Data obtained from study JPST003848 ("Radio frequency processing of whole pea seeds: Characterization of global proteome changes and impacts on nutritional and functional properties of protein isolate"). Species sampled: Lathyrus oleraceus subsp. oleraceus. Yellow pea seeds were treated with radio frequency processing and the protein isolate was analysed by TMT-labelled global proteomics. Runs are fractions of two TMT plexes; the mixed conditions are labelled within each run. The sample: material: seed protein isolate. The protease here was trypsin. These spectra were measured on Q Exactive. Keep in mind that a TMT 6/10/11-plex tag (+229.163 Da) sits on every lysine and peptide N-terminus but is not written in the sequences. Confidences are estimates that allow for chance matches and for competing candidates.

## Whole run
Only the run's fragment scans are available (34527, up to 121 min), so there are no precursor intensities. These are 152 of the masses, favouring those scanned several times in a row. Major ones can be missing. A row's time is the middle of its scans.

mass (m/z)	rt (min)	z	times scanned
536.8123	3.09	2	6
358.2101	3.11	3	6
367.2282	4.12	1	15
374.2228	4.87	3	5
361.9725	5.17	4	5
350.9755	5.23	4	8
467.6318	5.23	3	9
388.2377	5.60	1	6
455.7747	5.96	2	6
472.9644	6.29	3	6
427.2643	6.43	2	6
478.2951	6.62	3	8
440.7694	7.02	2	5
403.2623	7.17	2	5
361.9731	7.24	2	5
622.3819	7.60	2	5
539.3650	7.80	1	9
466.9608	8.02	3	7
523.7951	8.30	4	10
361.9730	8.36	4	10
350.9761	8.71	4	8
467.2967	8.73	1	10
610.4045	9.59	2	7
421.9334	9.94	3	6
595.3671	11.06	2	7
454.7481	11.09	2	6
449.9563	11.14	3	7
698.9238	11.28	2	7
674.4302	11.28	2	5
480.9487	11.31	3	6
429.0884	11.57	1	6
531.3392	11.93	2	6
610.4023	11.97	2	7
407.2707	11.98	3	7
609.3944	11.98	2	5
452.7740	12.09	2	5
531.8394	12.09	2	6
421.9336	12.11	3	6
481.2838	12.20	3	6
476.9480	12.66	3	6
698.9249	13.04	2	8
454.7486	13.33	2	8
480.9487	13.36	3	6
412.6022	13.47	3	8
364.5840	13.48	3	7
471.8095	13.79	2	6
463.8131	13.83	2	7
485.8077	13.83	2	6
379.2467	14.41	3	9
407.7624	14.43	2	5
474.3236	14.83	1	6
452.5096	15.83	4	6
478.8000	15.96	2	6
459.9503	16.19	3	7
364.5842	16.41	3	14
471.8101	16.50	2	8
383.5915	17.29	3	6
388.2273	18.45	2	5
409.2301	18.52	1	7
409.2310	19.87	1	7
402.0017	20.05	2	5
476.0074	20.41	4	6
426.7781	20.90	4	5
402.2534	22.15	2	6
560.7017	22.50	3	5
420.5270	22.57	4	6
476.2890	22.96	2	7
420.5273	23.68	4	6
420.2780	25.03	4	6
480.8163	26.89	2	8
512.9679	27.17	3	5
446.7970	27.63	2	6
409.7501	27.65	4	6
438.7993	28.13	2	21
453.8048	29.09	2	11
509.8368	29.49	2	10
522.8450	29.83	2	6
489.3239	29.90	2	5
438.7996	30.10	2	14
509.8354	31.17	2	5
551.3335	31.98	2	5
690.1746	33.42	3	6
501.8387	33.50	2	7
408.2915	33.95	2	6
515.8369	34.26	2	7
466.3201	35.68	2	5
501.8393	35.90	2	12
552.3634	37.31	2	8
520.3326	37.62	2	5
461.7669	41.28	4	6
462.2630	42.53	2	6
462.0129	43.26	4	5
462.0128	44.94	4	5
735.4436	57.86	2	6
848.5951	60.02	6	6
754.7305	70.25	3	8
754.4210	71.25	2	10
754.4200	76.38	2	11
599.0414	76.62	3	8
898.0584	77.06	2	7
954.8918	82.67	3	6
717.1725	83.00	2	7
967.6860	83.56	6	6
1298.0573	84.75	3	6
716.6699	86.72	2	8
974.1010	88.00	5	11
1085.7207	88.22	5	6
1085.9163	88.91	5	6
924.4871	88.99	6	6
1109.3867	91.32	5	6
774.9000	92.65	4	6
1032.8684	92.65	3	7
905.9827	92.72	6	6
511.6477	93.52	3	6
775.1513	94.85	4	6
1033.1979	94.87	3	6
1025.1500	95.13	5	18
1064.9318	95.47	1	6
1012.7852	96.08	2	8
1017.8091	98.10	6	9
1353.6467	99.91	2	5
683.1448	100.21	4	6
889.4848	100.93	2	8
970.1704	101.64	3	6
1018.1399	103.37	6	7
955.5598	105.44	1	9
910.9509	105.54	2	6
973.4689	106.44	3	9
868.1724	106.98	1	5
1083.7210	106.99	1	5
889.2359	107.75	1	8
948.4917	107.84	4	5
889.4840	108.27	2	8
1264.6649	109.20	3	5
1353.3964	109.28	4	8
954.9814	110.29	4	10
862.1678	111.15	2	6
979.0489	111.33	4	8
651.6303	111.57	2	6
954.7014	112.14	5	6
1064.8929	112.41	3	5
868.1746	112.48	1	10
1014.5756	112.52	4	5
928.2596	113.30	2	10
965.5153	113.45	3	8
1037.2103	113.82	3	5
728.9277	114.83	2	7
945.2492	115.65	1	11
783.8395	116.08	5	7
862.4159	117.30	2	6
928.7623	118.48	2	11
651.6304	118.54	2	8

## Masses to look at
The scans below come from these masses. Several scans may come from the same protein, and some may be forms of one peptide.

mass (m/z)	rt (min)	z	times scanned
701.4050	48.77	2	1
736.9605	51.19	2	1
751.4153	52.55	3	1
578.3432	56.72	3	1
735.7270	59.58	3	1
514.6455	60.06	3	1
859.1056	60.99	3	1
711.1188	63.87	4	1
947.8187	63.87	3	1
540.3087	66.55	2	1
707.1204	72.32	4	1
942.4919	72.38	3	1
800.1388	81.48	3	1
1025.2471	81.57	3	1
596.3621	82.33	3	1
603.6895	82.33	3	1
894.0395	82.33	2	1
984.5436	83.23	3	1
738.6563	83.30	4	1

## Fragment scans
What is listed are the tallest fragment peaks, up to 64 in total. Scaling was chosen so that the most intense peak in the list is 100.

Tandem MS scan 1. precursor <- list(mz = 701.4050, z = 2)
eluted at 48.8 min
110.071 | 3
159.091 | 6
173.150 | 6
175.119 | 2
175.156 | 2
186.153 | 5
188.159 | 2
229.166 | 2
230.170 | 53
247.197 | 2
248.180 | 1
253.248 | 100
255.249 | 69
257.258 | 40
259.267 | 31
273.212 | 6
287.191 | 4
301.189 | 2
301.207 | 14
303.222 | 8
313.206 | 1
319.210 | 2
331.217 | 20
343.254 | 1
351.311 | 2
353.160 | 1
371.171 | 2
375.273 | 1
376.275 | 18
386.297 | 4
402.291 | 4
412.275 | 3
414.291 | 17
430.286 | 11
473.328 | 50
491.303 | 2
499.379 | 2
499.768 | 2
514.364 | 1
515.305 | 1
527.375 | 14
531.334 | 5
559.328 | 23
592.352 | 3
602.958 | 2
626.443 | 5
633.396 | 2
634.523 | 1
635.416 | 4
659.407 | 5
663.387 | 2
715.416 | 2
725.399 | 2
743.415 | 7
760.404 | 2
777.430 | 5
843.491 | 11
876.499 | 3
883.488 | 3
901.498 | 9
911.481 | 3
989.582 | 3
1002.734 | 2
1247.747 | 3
Putative IDs:
#1 TVEPSWPK (90%)
From: oligopeptidase A (KIW84_023900, A0A9D5BCB2)
Peak annotations:
mz,ion
376.275,y1
473.328,y2
659.407,y3
843.491,y5
331.217,b1
430.286,b2
559.328,b3
743.415,b5
412.275,b2-H2O
725.399,b5-H2O
911.481,b6-H2O
303.222,a1
402.291,a2
531.334,a3
715.416,a5
353.160,int. PSW-H2O
371.171,int. PSW
159.091,Imm-W
230.170,cleaved tag

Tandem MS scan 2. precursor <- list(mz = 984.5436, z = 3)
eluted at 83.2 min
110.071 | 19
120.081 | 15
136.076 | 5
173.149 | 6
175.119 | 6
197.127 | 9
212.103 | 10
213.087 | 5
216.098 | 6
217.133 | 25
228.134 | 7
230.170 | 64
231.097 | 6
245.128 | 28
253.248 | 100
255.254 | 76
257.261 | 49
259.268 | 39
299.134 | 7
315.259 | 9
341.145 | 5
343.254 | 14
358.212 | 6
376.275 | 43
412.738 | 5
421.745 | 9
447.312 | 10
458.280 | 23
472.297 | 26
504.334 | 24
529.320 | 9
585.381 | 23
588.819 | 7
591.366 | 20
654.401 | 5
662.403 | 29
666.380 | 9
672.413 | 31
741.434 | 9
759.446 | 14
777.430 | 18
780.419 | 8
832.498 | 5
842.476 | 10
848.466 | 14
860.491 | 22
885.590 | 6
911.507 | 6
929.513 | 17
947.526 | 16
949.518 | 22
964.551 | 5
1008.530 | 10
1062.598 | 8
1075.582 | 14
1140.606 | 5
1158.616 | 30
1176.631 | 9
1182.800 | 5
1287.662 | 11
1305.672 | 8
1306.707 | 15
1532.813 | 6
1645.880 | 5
Putative IDs:
#1 IELSSTSQTEINLPFITADASGAK (99%)
From: a variant or close relative of Heat shock 70 kDa protein, mitochondrial (HSP1, P37900)
Peak annotations:
mz,ion
376.275,y1
447.312,y2
504.334,y3
591.366,y4
662.403,y5
777.430,y6
848.466,y7
949.518,y8
1062.598,y9
1140.606,y20^2+
343.254,b1
472.297,b2
585.381,b3
672.413,b4
759.446,b5
860.491,b6
947.526,b7
1075.582,b8
1176.631,b9
1305.672,b10
1645.880,b13
654.401,b4-H2O
741.434,b5-H2O
842.476,b6-H2O
929.513,b7-H2O
1158.616,b9-H2O
1287.662,b10-H2O
315.259,a1
832.498,a6
213.087,int. TE-H2O
216.098,int. SQ
217.133,int. PF-CO
228.134,int. IN
231.097,int. TE
245.128,int. PF
358.212,int. LPF
120.081,Imm-F
230.170,cleaved tag

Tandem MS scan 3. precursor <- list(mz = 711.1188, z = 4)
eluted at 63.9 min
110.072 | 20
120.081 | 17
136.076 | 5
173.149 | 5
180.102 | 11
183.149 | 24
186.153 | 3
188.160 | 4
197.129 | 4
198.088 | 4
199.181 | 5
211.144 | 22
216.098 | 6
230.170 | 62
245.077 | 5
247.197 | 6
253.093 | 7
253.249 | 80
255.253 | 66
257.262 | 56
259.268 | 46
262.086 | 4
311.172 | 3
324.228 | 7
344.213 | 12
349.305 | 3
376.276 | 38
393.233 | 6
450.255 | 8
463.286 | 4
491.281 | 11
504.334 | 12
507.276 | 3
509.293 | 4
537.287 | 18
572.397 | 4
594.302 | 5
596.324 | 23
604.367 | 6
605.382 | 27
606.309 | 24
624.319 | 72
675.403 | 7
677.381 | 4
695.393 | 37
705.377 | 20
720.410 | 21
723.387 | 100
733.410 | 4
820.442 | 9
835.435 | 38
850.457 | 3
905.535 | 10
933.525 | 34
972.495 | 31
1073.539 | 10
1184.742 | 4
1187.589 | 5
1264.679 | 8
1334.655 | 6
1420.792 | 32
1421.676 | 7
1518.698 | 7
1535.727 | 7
Putative IDs:
#1 YGSSVPLLLM[Oxidation]NSFNTHDDTQK (99%)
From: UTP--glucose-1-phosphate uridylyltransferase (KIW84_021447, A0A9D4Y9Y0)
Peak annotations:
mz,ion
376.276,y1
504.334,y2
605.382,y3
720.410,y4
835.435,y5
972.495,y6
1073.539,y7
1187.589,y8
594.302,y8^2+
1334.655,y9
1421.676,y10
1535.727,y11
393.233,b1
450.255,b2
537.287,b3
624.319,b4
723.387,b5
820.442,b6
933.525,b7
1518.698,y11-NH3
606.309,b4-H2O
705.377,b5-H2O
509.293,a3
596.324,a4
695.393,a5
905.535,a7
183.149,int. PL-CO
197.129,int. VP
198.088,int. NT-H2O
211.144,int. PL
216.098,int. NT
253.093,int. HD
262.086,int. M[Oxidation]N
324.228,int. PLL
110.072,Imm-H
120.081,Imm-F
136.076,Imm-Y
230.170,cleaved tag

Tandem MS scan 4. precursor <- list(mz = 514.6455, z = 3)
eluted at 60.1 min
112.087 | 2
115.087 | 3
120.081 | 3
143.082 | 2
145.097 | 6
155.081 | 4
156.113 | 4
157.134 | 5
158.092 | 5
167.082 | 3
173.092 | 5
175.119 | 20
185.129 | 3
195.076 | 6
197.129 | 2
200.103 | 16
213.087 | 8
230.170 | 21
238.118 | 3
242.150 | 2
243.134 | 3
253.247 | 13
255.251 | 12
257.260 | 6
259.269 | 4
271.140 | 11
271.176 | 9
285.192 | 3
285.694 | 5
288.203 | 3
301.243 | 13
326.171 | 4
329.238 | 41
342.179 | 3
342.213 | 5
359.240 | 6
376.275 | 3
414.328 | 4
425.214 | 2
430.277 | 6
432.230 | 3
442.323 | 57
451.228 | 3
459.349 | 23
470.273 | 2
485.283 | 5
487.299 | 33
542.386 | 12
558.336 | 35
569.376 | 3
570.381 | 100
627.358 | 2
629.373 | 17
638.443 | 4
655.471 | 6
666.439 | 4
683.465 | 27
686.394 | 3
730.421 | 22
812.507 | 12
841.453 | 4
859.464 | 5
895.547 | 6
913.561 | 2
Putative IDs:
#1 VLQLETAAGAAIR (99%)
From: UTP--glucose-1-phosphate uridylyltransferase (KIW84_021447, A0A9D4Y9Y0)
Peak annotations:
mz,ion
175.119,y1
288.203,y2
359.240,y3
430.277,y4
487.299,y5
558.336,y6
629.373,y7
730.421,y8
859.464,y9
329.238,b1
442.323,b2
570.381,b3
683.465,b4
812.507,b5
913.561,b6
158.092,y1-NH3
271.176,y2-NH3
342.213,y3-NH3
470.273,y5-NH3
841.453,y9-H2O
666.439,b4-NH3
895.547,b6-H2O
301.243,a1
414.328,a2
542.386,a3
655.471,a4
115.087,int. AA-CO
143.082,int. AA
145.097,int. TA-CO
155.081,int. TA-H2O
157.134,int. AI-CO
173.092,int. TA
185.129,int. AI
200.103,int. AAG
242.150,int. LQ
243.134,int. LE
271.140,int. AAGA
112.087,Imm-R-NH3
230.170,cleaved tag

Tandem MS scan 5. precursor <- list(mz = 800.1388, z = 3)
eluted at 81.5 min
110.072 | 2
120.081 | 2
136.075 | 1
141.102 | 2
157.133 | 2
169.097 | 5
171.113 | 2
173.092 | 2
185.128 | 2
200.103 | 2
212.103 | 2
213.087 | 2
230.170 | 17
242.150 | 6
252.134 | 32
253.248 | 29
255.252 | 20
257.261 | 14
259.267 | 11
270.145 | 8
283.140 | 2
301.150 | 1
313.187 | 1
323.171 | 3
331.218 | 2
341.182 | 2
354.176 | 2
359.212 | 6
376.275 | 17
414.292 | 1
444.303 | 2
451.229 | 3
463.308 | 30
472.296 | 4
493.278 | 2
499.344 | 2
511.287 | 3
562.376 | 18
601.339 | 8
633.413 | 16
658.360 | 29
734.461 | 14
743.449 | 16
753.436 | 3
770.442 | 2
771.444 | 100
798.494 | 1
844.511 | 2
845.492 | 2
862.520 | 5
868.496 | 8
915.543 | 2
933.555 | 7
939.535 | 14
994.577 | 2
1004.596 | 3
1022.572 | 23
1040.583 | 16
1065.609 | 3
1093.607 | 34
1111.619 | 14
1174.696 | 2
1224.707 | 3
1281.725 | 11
Putative IDs:
#1 EIEGLPATALGLAAQTAVSK (99%)
From: oligopeptidase A (KIW84_023900, A0A9D5BCB2)
Peak annotations:
mz,ion
376.275,y1
463.308,y2
562.376,y3
633.413,y4
734.461,y5
862.520,y6
933.555,y7
1004.596,y8
1174.696,y10
359.212,b1
472.296,b2
601.339,b3
658.360,b4
771.444,b5
868.496,b6
939.535,b7
1040.583,b8
1111.619,b9
1224.707,b10
1281.725,b11
844.511,y6-H2O
845.492,y6-NH3
915.543,y7-H2O
753.436,b5-H2O
1022.572,b8-H2O
1093.607,b9-H2O
331.218,a1
444.303,a2
743.449,a5
141.102,int. PA-CO
157.133,int. AL-CO
169.097,int. PA
171.113,int. GL
173.092,int. AT
185.128,int. AL
200.103,int. AQ
242.150,int. ALG
252.134,int. PAT-H2O
270.145,int. PAT
283.140,int. AQT-H2O
301.150,int. AQT
313.187,int. GLAA
341.182,int. PATA
511.287,int. PATALG
230.170,cleaved tag

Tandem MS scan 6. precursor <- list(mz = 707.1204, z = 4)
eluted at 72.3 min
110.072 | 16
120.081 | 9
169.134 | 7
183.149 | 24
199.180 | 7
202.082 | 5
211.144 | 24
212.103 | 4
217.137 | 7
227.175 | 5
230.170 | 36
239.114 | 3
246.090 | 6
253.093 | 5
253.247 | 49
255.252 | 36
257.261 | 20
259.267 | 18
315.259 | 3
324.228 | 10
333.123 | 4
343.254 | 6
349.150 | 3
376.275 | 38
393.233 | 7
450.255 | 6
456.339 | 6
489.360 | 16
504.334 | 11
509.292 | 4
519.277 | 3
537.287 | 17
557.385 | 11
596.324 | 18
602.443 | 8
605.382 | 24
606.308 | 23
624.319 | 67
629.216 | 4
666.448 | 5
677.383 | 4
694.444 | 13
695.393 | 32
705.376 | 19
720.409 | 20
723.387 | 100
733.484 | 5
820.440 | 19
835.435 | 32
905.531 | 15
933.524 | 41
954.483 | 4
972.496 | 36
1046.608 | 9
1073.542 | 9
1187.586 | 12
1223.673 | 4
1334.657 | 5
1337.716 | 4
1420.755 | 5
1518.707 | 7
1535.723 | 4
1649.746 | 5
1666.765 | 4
Relative to scan 3, this peptide measures about 15.99 Da lighter. Recurring here: scan 3's y3, y4, y5, y6, y7, y8, y9 and y11.
Putative IDs:
#1 YGSSVPLLLMNSFNTHDDTQK (99%)
From: UTP--glucose-1-phosphate uridylyltransferase (KIW84_021447, A0A9D4Y9Y0)
Peak annotations:
mz,ion
376.275,y1
504.334,y2
605.382,y3
720.409,y4
835.435,y5
972.496,y6
1073.542,y7
1187.586,y8
1334.657,y9
1535.723,y11
1666.765,y12
393.233,b1
450.255,b2
537.287,b3
624.319,b4
723.387,b5
820.440,b6
933.524,b7
1046.608,b8
954.483,y6-H2O
1518.707,y11-NH3
1649.746,y12-NH3
519.277,b3-H2O
606.308,b4-H2O
705.376,b5-H2O
509.292,a3
596.324,a4
695.393,a5
905.531,a7
183.149,int. PL-CO
199.180,int. LL-CO
202.082,int. NS
211.144,int. PL
227.175,int. LL
239.114,int. TH
246.090,int. MN
253.093,int. HD
324.228,int. PLL
333.123,int. MNS
349.150,int. NSF
110.072,Imm-H
120.081,Imm-F
230.170,cleaved tag

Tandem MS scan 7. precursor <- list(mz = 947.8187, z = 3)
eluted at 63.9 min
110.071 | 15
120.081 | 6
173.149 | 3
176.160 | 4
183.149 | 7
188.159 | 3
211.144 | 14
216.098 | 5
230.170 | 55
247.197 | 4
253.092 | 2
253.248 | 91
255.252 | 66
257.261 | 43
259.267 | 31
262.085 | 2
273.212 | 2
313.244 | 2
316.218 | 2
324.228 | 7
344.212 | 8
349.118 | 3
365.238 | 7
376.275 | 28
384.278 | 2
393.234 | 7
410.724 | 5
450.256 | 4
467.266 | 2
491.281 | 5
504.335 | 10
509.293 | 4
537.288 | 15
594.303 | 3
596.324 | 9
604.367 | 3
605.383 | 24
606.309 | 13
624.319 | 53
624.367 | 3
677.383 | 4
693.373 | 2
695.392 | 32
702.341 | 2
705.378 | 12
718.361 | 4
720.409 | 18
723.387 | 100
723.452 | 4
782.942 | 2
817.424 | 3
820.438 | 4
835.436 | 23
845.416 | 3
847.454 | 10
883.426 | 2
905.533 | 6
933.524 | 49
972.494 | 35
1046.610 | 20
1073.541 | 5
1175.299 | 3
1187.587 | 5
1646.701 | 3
The same neutral mass as scan 3, at another charge and at about the same time. Shared peaks include scan 3's y1, y2, y3, y4, y5, y6, y7 and y8.
Putative IDs:
#1 YGSSVPLLLM[Oxidation]NSFNTHDDTQK (99%)
From: UTP--glucose-1-phosphate uridylyltransferase (KIW84_021447, A0A9D4Y9Y0)
Peak annotations:
mz,ion
376.275,y1
504.335,y2
605.383,y3
720.409,y4
835.436,y5
972.494,y6
1073.541,y7
1187.587,y8
393.234,b1
450.256,b2
537.288,b3
624.319,b4
723.387,b5
820.438,b6
933.524,b7
1046.610,b8
817.424,y5-H2O
702.341,y10-H2O^2+
606.309,b4-H2O
705.378,b5-H2O
365.238,a1
509.293,a3
596.324,a4
695.392,a5
905.533,a7
183.149,int. PL-CO
211.144,int. PL
216.098,int. NT
253.092,int. HD
262.085,int. M[Oxidation]N
324.228,int. PLL
349.118,int. M[Oxidation]NS
110.071,Imm-H
120.081,Imm-F
230.170,cleaved tag

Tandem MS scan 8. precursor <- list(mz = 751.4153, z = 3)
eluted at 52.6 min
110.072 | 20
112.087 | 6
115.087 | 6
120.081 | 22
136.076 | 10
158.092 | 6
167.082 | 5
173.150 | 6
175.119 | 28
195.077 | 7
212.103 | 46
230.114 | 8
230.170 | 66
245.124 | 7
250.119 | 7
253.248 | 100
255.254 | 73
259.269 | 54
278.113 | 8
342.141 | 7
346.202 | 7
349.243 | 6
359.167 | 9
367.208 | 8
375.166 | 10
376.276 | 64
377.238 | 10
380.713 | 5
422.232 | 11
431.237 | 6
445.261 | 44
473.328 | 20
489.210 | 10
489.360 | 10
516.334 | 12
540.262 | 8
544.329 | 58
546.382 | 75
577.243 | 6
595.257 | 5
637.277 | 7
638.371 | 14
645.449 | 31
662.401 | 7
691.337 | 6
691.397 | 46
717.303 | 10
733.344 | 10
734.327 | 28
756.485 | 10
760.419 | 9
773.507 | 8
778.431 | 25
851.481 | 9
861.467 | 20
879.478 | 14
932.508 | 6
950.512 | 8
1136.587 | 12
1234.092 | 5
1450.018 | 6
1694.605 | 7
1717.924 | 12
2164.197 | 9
Putative IDs:
#1 SQVFSTAADNQTQVGIK (99%)
From: Heat shock 70 kDa protein, mitochondrial (HSP1, P37900)
Peak annotations:
mz,ion
376.276,y1
489.360,y2
546.382,y3
645.449,y4
773.507,y5
445.261,b2
544.329,b3
691.397,b4
778.431,b5
879.478,b6
950.512,b7
1136.587,b9
756.485,y5-NH3
760.419,b5-H2O
861.467,b6-H2O
932.508,b7-H2O
516.334,a3
851.481,a6
120.081,Imm-F
230.170,cleaved tag

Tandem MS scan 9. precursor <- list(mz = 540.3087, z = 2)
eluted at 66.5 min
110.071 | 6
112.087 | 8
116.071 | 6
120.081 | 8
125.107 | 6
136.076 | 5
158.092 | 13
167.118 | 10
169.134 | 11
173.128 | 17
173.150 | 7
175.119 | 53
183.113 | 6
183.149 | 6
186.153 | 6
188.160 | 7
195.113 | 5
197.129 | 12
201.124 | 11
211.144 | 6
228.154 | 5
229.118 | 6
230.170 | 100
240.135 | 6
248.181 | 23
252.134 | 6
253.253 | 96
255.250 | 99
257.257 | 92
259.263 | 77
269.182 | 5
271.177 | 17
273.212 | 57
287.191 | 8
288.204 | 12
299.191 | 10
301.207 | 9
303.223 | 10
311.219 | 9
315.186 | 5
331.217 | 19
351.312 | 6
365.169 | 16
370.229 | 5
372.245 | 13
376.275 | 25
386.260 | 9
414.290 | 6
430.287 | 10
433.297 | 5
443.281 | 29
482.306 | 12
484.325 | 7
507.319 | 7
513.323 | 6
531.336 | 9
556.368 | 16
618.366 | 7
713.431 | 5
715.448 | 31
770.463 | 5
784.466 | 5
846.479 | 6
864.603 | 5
Putative IDs: no confident match

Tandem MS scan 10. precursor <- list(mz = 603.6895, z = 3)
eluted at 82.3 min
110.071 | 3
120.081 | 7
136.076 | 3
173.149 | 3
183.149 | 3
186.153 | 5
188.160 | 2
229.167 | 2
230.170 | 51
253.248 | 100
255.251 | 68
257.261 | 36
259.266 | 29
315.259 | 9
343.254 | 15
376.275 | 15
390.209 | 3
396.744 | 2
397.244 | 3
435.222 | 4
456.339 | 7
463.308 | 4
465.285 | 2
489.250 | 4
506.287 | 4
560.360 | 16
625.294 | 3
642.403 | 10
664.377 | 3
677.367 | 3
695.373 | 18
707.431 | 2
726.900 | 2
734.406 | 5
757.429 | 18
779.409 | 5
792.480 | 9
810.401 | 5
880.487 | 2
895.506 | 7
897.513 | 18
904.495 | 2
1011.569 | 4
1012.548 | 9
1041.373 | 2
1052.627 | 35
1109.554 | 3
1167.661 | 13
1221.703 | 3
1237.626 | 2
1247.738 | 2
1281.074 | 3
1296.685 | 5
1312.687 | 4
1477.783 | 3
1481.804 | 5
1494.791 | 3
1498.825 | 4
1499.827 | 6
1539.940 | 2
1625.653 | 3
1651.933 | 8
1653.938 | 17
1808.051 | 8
Putative IDs: no peptide assigned

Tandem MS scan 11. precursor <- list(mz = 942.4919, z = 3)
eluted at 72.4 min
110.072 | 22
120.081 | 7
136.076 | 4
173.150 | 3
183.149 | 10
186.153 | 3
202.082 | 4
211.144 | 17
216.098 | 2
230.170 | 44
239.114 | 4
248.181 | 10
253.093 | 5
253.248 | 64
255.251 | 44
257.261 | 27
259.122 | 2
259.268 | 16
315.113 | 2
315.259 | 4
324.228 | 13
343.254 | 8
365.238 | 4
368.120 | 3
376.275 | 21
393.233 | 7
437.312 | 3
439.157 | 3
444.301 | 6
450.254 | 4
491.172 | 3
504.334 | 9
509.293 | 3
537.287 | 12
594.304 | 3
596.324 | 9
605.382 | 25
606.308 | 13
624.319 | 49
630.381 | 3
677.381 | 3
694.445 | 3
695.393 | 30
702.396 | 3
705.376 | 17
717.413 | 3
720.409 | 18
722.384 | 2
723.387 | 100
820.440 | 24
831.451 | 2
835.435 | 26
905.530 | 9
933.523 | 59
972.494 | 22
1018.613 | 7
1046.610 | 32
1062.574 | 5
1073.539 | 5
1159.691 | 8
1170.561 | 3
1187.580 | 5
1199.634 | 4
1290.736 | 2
Same neutral mass as scan 6, in a different charge state and at about the same time. Recurring here: that scan's y1, y2, y3, y4, y5, y6, y7 and y8.
Putative IDs:
#1 YGSSVPLLLMNSFNTHDDTQK (99%)
From: UTP--glucose-1-phosphate uridylyltransferase (KIW84_021447, A0A9D4Y9Y0)
Peak annotations:
mz,ion
376.275,y1
504.334,y2
605.382,y3
720.409,y4
835.435,y5
972.494,y6
1073.539,y7
1187.580,y8
393.233,b1
450.254,b2
537.287,b3
624.319,b4
723.387,b5
820.440,b6
933.523,b7
1046.610,b8
1159.691,b9
1290.736,b10
702.396,y4-H2O
1170.561,y8-NH3
606.308,b4-H2O
705.376,b5-H2O
365.238,a1
509.293,a3
596.324,a4
695.393,a5
905.530,a7
1018.613,a8
183.149,int. PL-CO
202.082,int. NS
211.144,int. PL
216.098,int. NT
239.114,int. TH
253.093,int. HD
324.228,int. PLL
368.120,int. HDD
437.312,int. PLLL
110.072,Imm-H
120.081,Imm-F
136.076,Imm-Y
230.170,cleaved tag

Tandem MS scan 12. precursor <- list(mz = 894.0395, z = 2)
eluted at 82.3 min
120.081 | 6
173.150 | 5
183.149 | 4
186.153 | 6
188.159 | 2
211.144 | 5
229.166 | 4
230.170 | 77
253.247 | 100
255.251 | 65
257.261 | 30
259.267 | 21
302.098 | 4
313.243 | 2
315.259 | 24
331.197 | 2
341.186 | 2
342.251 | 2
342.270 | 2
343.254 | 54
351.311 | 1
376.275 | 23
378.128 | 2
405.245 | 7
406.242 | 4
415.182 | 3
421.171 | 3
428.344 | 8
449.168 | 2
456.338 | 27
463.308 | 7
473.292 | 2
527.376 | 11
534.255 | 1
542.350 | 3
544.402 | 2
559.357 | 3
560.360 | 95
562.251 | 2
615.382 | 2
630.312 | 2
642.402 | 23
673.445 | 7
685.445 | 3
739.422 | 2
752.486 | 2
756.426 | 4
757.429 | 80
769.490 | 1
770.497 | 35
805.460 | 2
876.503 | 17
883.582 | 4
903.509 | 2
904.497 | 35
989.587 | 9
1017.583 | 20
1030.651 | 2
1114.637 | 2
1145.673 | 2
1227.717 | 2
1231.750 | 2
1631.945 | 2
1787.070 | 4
Putative IDs:
#1 LIADDFLPLPSK (99%)
From: UTP--glucose-1-phosphate uridylyltransferase (KIW84_021447, A0A9D4Y9Y0)
Peak annotations:
mz,ion
376.275,y1
463.308,y2
560.360,y3
673.445,y4
770.497,y5
883.582,y6
1030.651,y7
1145.673,y8
343.254,b1
456.338,b2
527.376,b3
642.402,b4
757.429,b5
904.497,b6
1017.583,b7
1114.637,b8
1227.717,b9
542.350,y3-H2O
752.486,y5-H2O
739.422,b5-H2O
315.259,a1
428.344,a2
876.503,a6
989.587,a7
1787.070,parent
183.149,int. LP-CO
211.144,int. LP
302.098,int. ADD
378.128,int. DDF
415.182,int. IADD
449.168,int. ADDF
120.081,Imm-F
230.170,cleaved tag

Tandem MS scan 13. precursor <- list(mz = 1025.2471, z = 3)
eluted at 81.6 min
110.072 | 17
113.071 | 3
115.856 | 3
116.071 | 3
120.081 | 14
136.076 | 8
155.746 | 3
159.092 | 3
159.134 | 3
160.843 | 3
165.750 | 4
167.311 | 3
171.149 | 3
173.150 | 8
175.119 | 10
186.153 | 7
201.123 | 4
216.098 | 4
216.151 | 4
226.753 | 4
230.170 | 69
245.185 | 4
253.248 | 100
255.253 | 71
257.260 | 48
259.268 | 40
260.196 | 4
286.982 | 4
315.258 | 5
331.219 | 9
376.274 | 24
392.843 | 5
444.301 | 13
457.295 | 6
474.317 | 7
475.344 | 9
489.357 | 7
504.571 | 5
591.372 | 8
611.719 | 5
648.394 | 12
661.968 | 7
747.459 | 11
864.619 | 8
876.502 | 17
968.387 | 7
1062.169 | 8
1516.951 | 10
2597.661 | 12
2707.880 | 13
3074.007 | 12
Putative IDs:
#1 TLFGVEVEPADGLAPVWDKDVK with an M+1 precursor (90%)
From: oligopeptidase A (KIW84_023900, A0A9D5BCB2)
Peak annotations:
mz,ion
376.274,y1
475.344,y2
474.317,y4^2+
331.219,b1
444.301,b2
591.372,b3
648.394,b4
747.459,b5
876.502,b6
120.081,Imm-F
159.092,Imm-W
230.170,cleaved tag

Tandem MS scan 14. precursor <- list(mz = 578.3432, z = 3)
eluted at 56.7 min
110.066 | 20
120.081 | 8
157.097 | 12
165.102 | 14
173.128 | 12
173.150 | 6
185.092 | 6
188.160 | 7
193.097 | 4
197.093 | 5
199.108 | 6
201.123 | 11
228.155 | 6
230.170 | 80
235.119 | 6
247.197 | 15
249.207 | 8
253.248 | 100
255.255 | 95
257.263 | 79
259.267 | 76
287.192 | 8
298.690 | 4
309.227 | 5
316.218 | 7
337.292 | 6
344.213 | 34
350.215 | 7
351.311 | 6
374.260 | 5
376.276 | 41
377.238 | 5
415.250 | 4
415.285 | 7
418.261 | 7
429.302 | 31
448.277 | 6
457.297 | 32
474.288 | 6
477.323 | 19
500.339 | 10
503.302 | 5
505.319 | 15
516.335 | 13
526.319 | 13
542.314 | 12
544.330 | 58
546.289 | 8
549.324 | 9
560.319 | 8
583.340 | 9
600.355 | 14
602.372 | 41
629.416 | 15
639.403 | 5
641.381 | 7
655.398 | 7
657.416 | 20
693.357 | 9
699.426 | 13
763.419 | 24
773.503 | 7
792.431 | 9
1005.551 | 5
Putative IDs:
#1 FATVDLELHTK with an M+1 precursor (85%)
From: oligopeptidase A (KIW84_023900, A0A9D5BCB2)
Peak annotations:
mz,ion
376.276,y1
477.323,y2
377.238,b1
448.277,b2
549.324,b3
763.419,b5
1005.551,b7
298.690,y3-H2O^2+
583.340,y8-H2O^2+
120.081,Imm-F
230.170,cleaved tag

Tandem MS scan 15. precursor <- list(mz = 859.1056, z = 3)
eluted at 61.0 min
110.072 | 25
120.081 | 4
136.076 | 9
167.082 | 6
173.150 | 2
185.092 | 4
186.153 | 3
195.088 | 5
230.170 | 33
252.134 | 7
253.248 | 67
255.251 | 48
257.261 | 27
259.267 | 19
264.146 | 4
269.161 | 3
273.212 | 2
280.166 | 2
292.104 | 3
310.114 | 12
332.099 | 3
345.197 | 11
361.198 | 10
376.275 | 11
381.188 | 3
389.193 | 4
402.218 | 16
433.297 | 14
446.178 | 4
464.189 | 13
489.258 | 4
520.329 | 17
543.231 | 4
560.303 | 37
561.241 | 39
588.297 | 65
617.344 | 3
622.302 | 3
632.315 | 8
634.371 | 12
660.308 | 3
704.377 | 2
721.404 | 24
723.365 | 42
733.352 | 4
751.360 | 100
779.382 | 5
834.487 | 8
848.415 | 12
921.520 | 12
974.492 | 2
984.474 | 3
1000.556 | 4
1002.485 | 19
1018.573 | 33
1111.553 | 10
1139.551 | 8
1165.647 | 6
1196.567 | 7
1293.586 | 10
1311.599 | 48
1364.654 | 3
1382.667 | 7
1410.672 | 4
Putative IDs:
#1 DGWYPPGHGDVFPSLSNSGK (99%)
From: UTP--glucose-1-phosphate uridylyltransferase (KIW84_021447, A0A9D4Y9Y0)
Peak annotations:
mz,ion
376.275,y1
433.297,y2
520.329,y3
634.371,y4
721.404,y5
834.487,y6
921.520,y7
1018.573,y8
1165.647,y9
345.197,b1
402.218,b2
588.297,b3
751.360,b4
848.415,b5
1002.485,b7
1139.551,b8
1196.567,b9
1311.599,b10
1410.672,b11
617.344,y4-NH3
704.377,y5-NH3
1000.556,y8-H2O
733.352,b4-H2O
984.474,b7-H2O
1293.586,b10-H2O
560.303,a3
723.365,a4
974.492,a7
1111.553,a8
1382.667,a11
167.082,int. PS-H2O
185.092,int. PS
195.088,int. GH
252.134,int. PPG
310.114,int. HGD
389.193,int. PPGH
464.189,int. PGHGD
561.241,int. PPGHGD
110.072,Imm-H
120.081,Imm-F
136.076,Imm-Y
230.170,cleaved tag

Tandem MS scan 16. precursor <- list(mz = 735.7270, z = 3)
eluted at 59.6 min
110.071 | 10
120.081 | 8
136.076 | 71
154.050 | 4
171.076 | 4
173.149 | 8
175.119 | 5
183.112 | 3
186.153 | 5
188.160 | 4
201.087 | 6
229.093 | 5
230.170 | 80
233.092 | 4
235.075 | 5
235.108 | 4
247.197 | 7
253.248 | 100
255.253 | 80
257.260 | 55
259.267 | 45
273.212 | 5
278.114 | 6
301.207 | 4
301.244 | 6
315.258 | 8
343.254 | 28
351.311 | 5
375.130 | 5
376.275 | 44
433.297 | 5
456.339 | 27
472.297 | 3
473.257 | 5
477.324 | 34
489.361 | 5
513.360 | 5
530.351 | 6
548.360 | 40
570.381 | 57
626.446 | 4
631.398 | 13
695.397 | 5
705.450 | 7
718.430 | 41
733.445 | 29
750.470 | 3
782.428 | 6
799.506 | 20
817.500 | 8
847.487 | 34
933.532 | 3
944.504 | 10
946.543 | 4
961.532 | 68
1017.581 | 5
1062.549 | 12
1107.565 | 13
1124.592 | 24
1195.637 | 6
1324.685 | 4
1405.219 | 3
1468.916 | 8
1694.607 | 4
Putative IDs:
#1 LLNYNNYAEVSM[Oxidation]ATK (99%)
From: oligopeptidase A (KIW84_023900, A0A9D5BCB2)
Peak annotations:
mz,ion
376.275,y1
477.324,y2
548.360,y3
695.397,y4
782.428,y5
343.254,b1
456.339,b2
570.381,b3
733.445,b4
847.487,b5
961.532,b6
1124.592,b7
1195.637,b8
530.351,y3-H2O
631.398,y4-CH4SO
718.430,y5-CH4SO
817.500,y6-CH4SO
946.543,y7-CH4SO
1017.581,y8-CH4SO
944.504,b6-NH3
1107.565,b7-NH3
315.258,a1
705.450,a4
933.532,a6
201.087,int. AE
229.093,int. NN
235.075,int. SM[Oxidation]
235.108,int. YA
278.114,int. NY
136.076,Imm-Y
230.170,cleaved tag

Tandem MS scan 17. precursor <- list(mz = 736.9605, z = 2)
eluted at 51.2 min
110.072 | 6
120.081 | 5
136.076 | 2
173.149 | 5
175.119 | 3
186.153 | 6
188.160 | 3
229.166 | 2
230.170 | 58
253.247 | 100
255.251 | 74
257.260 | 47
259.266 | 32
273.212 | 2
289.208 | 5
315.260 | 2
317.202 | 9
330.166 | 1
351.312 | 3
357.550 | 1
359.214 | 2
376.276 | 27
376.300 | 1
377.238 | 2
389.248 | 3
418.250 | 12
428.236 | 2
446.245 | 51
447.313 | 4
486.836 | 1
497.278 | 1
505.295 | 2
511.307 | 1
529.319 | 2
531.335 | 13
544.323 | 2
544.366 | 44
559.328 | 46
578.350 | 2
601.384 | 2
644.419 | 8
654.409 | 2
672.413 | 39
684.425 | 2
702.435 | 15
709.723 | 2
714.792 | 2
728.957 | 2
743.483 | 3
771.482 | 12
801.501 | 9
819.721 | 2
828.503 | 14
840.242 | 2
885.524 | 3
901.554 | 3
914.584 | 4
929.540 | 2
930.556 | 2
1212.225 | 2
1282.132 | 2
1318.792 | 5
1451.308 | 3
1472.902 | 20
Putative IDs:
#1 SELLVGTPAK (99%)
From: Heat shock 70 kDa protein, mitochondrial (HSP1, P37900)
Peak annotations:
mz,ion
376.276,y1
447.313,y2
544.366,y3
702.435,y5
801.501,y6
914.584,y7
317.202,b1
446.245,b2
559.328,b3
672.413,b4
771.482,b5
828.503,b6
684.425,y5-H2O
428.236,b2-H2O
289.208,a1
418.250,a2
531.335,a3
644.419,a4
743.483,a5
1472.902,parent
230.170,cleaved tag

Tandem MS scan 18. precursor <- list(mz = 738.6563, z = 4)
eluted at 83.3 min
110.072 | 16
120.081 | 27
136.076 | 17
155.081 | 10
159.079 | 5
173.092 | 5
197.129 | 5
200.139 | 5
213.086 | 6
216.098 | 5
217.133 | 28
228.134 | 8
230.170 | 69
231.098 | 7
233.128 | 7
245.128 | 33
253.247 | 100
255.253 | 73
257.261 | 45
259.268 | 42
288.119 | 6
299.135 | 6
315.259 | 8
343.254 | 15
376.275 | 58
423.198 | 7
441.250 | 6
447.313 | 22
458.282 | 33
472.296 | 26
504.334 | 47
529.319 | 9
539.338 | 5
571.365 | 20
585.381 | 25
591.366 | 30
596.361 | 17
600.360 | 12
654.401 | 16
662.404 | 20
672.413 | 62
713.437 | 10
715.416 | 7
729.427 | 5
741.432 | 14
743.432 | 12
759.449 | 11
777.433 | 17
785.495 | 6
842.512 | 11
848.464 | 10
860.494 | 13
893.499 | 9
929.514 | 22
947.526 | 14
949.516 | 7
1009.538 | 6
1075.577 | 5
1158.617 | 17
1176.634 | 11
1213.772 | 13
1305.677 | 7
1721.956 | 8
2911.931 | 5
The same neutral mass as scan 2, at another charge and at about the same time. The peaks in common include scan 2's y1, y2, y3, y4, y5, y6, y7 and y8.
Putative IDs:
#1 IELSSTSQTEINLPFITADASGAK (99%)
From: a variant or close relative of Heat shock 70 kDa protein, mitochondrial (HSP1, P37900)
Peak annotations:
mz,ion
376.275,y1
447.313,y2
504.334,y3
591.366,y4
662.404,y5
777.433,y6
848.464,y7
949.516,y8
343.254,b1
472.296,b2
585.381,b3
672.413,b4
759.449,b5
860.494,b6
947.526,b7
1075.577,b8
1176.634,b9
1305.677,b10
654.401,b4-H2O
741.432,b5-H2O
929.514,b7-H2O
1158.617,b9-H2O
315.259,a1
155.081,int. TA-H2O
173.092,int. TA
200.139,int. IN-CO
213.086,int. TE-H2O
216.098,int. SQ
217.133,int. PF-CO
228.134,int. IN
231.098,int. TE
245.128,int. PF
288.119,int. TAD
120.081,Imm-F
230.170,cleaved tag

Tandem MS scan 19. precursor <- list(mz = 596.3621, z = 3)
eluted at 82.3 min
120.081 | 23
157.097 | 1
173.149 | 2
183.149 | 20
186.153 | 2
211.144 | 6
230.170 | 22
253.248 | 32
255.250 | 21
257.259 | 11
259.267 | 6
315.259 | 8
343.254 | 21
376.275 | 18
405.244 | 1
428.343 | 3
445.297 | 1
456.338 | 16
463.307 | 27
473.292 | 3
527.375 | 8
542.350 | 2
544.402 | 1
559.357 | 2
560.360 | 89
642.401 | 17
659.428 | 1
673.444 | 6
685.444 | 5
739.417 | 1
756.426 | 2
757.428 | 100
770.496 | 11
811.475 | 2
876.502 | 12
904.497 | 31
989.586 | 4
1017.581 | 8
Same neutral mass as scan 12, in a different charge state and at about the same time. Recurring here: that scan's b5, b6, b7, y1, y2, y3, y4 and y5.
Putative IDs:
#1 LIADDFLPLPSK (99%)
From: UTP--glucose-1-phosphate uridylyltransferase (KIW84_021447, A0A9D4Y9Y0)
Peak annotations:
mz,ion
376.275,y1
463.307,y2
560.360,y3
673.444,y4
770.496,y5
343.254,b1
456.338,b2
527.375,b3
642.401,b4
757.428,b5
904.497,b6
1017.581,b7
445.297,y2-H2O
542.350,y3-H2O
739.417,b5-H2O
315.259,a1
428.343,a2
876.502,a6
989.586,a7
183.149,int. LP-CO
211.144,int. LP
120.081,Imm-F
230.170,cleaved tag

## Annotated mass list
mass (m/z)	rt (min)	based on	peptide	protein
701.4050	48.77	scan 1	TVEPSWPK	oligopeptidase A (A0A9D5BCB2)
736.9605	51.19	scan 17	SELLVGTPAK	HSP1
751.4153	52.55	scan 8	SQVFSTAADNQTQVGIK	HSP1
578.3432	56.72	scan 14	FATVDLELHTK with an M+1 precursor	oligopeptidase A (A0A9D5BCB2)
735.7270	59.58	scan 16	LLNYNNYAEVSM[Oxidation]ATK	oligopeptidase A (A0A9D5BCB2)
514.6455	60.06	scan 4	VLQLETAAGAAIR	UTP--glucose-1-phosphate uridylyltransferase (A0A9D4Y9Y0)
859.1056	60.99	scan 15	DGWYPPGHGDVFPSLSNSGK	UTP--glucose-1-phosphate uridylyltransferase (A0A9D4Y9Y0)
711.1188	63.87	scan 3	YGSSVPLLLM[Oxidation]NSFNTHDDTQK	UTP--glucose-1-phosphate uridylyltransferase (A0A9D4Y9Y0)
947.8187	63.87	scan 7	YGSSVPLLLM[Oxidation]NSFNTHDDTQK	UTP--glucose-1-phosphate uridylyltransferase (A0A9D4Y9Y0)
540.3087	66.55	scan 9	unlabelled	-
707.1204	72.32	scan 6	YGSSVPLLLMNSFNTHDDTQK	UTP--glucose-1-phosphate uridylyltransferase (A0A9D4Y9Y0)
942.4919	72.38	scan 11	YGSSVPLLLMNSFNTHDDTQK	UTP--glucose-1-phosphate uridylyltransferase (A0A9D4Y9Y0)
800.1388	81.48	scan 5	EIEGLPATALGLAAQTAVSK	oligopeptidase A (A0A9D5BCB2)
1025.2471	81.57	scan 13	TLFGVEVEPADGLAPVWDKDVK with an M+1 precursor	oligopeptidase A (A0A9D5BCB2)
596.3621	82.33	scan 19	LIADDFLPLPSK	UTP--glucose-1-phosphate uridylyltransferase (A0A9D4Y9Y0)
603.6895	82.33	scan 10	unlabelled	-
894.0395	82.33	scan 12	LIADDFLPLPSK	UTP--glucose-1-phosphate uridylyltransferase (A0A9D4Y9Y0)
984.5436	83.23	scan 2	IELSSTSQTEINLPFITADASGAK	a variant or close relative of HSP1
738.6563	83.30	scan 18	IELSSTSQTEINLPFITADASGAK	a variant or close relative of HSP1

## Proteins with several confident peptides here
- Scans 1, 5, 13, 14 and 16: 5 peptides of oligopeptidase A (KIW84_023900, A0A9D5BCB2). These scans cover residues 137-144, 279-298, 367-381, 468-489 and 655-665 of its 787 residues.
- Scans 2, 8, 17 and 18: 3 peptides of Heat shock 70 kDa protein, mitochondrial (HSP1, P37900) or of its close relatives.
- Scans 3, 4, 6, 7, 11, 12, 15 and 19: 4 peptides of UTP--glucose-1-phosphate uridylyltransferase (KIW84_021447, A0A9D4Y9Y0). These scans cover residues 127-147, 170-181, 187-206 and 331-343 of its 471 residues.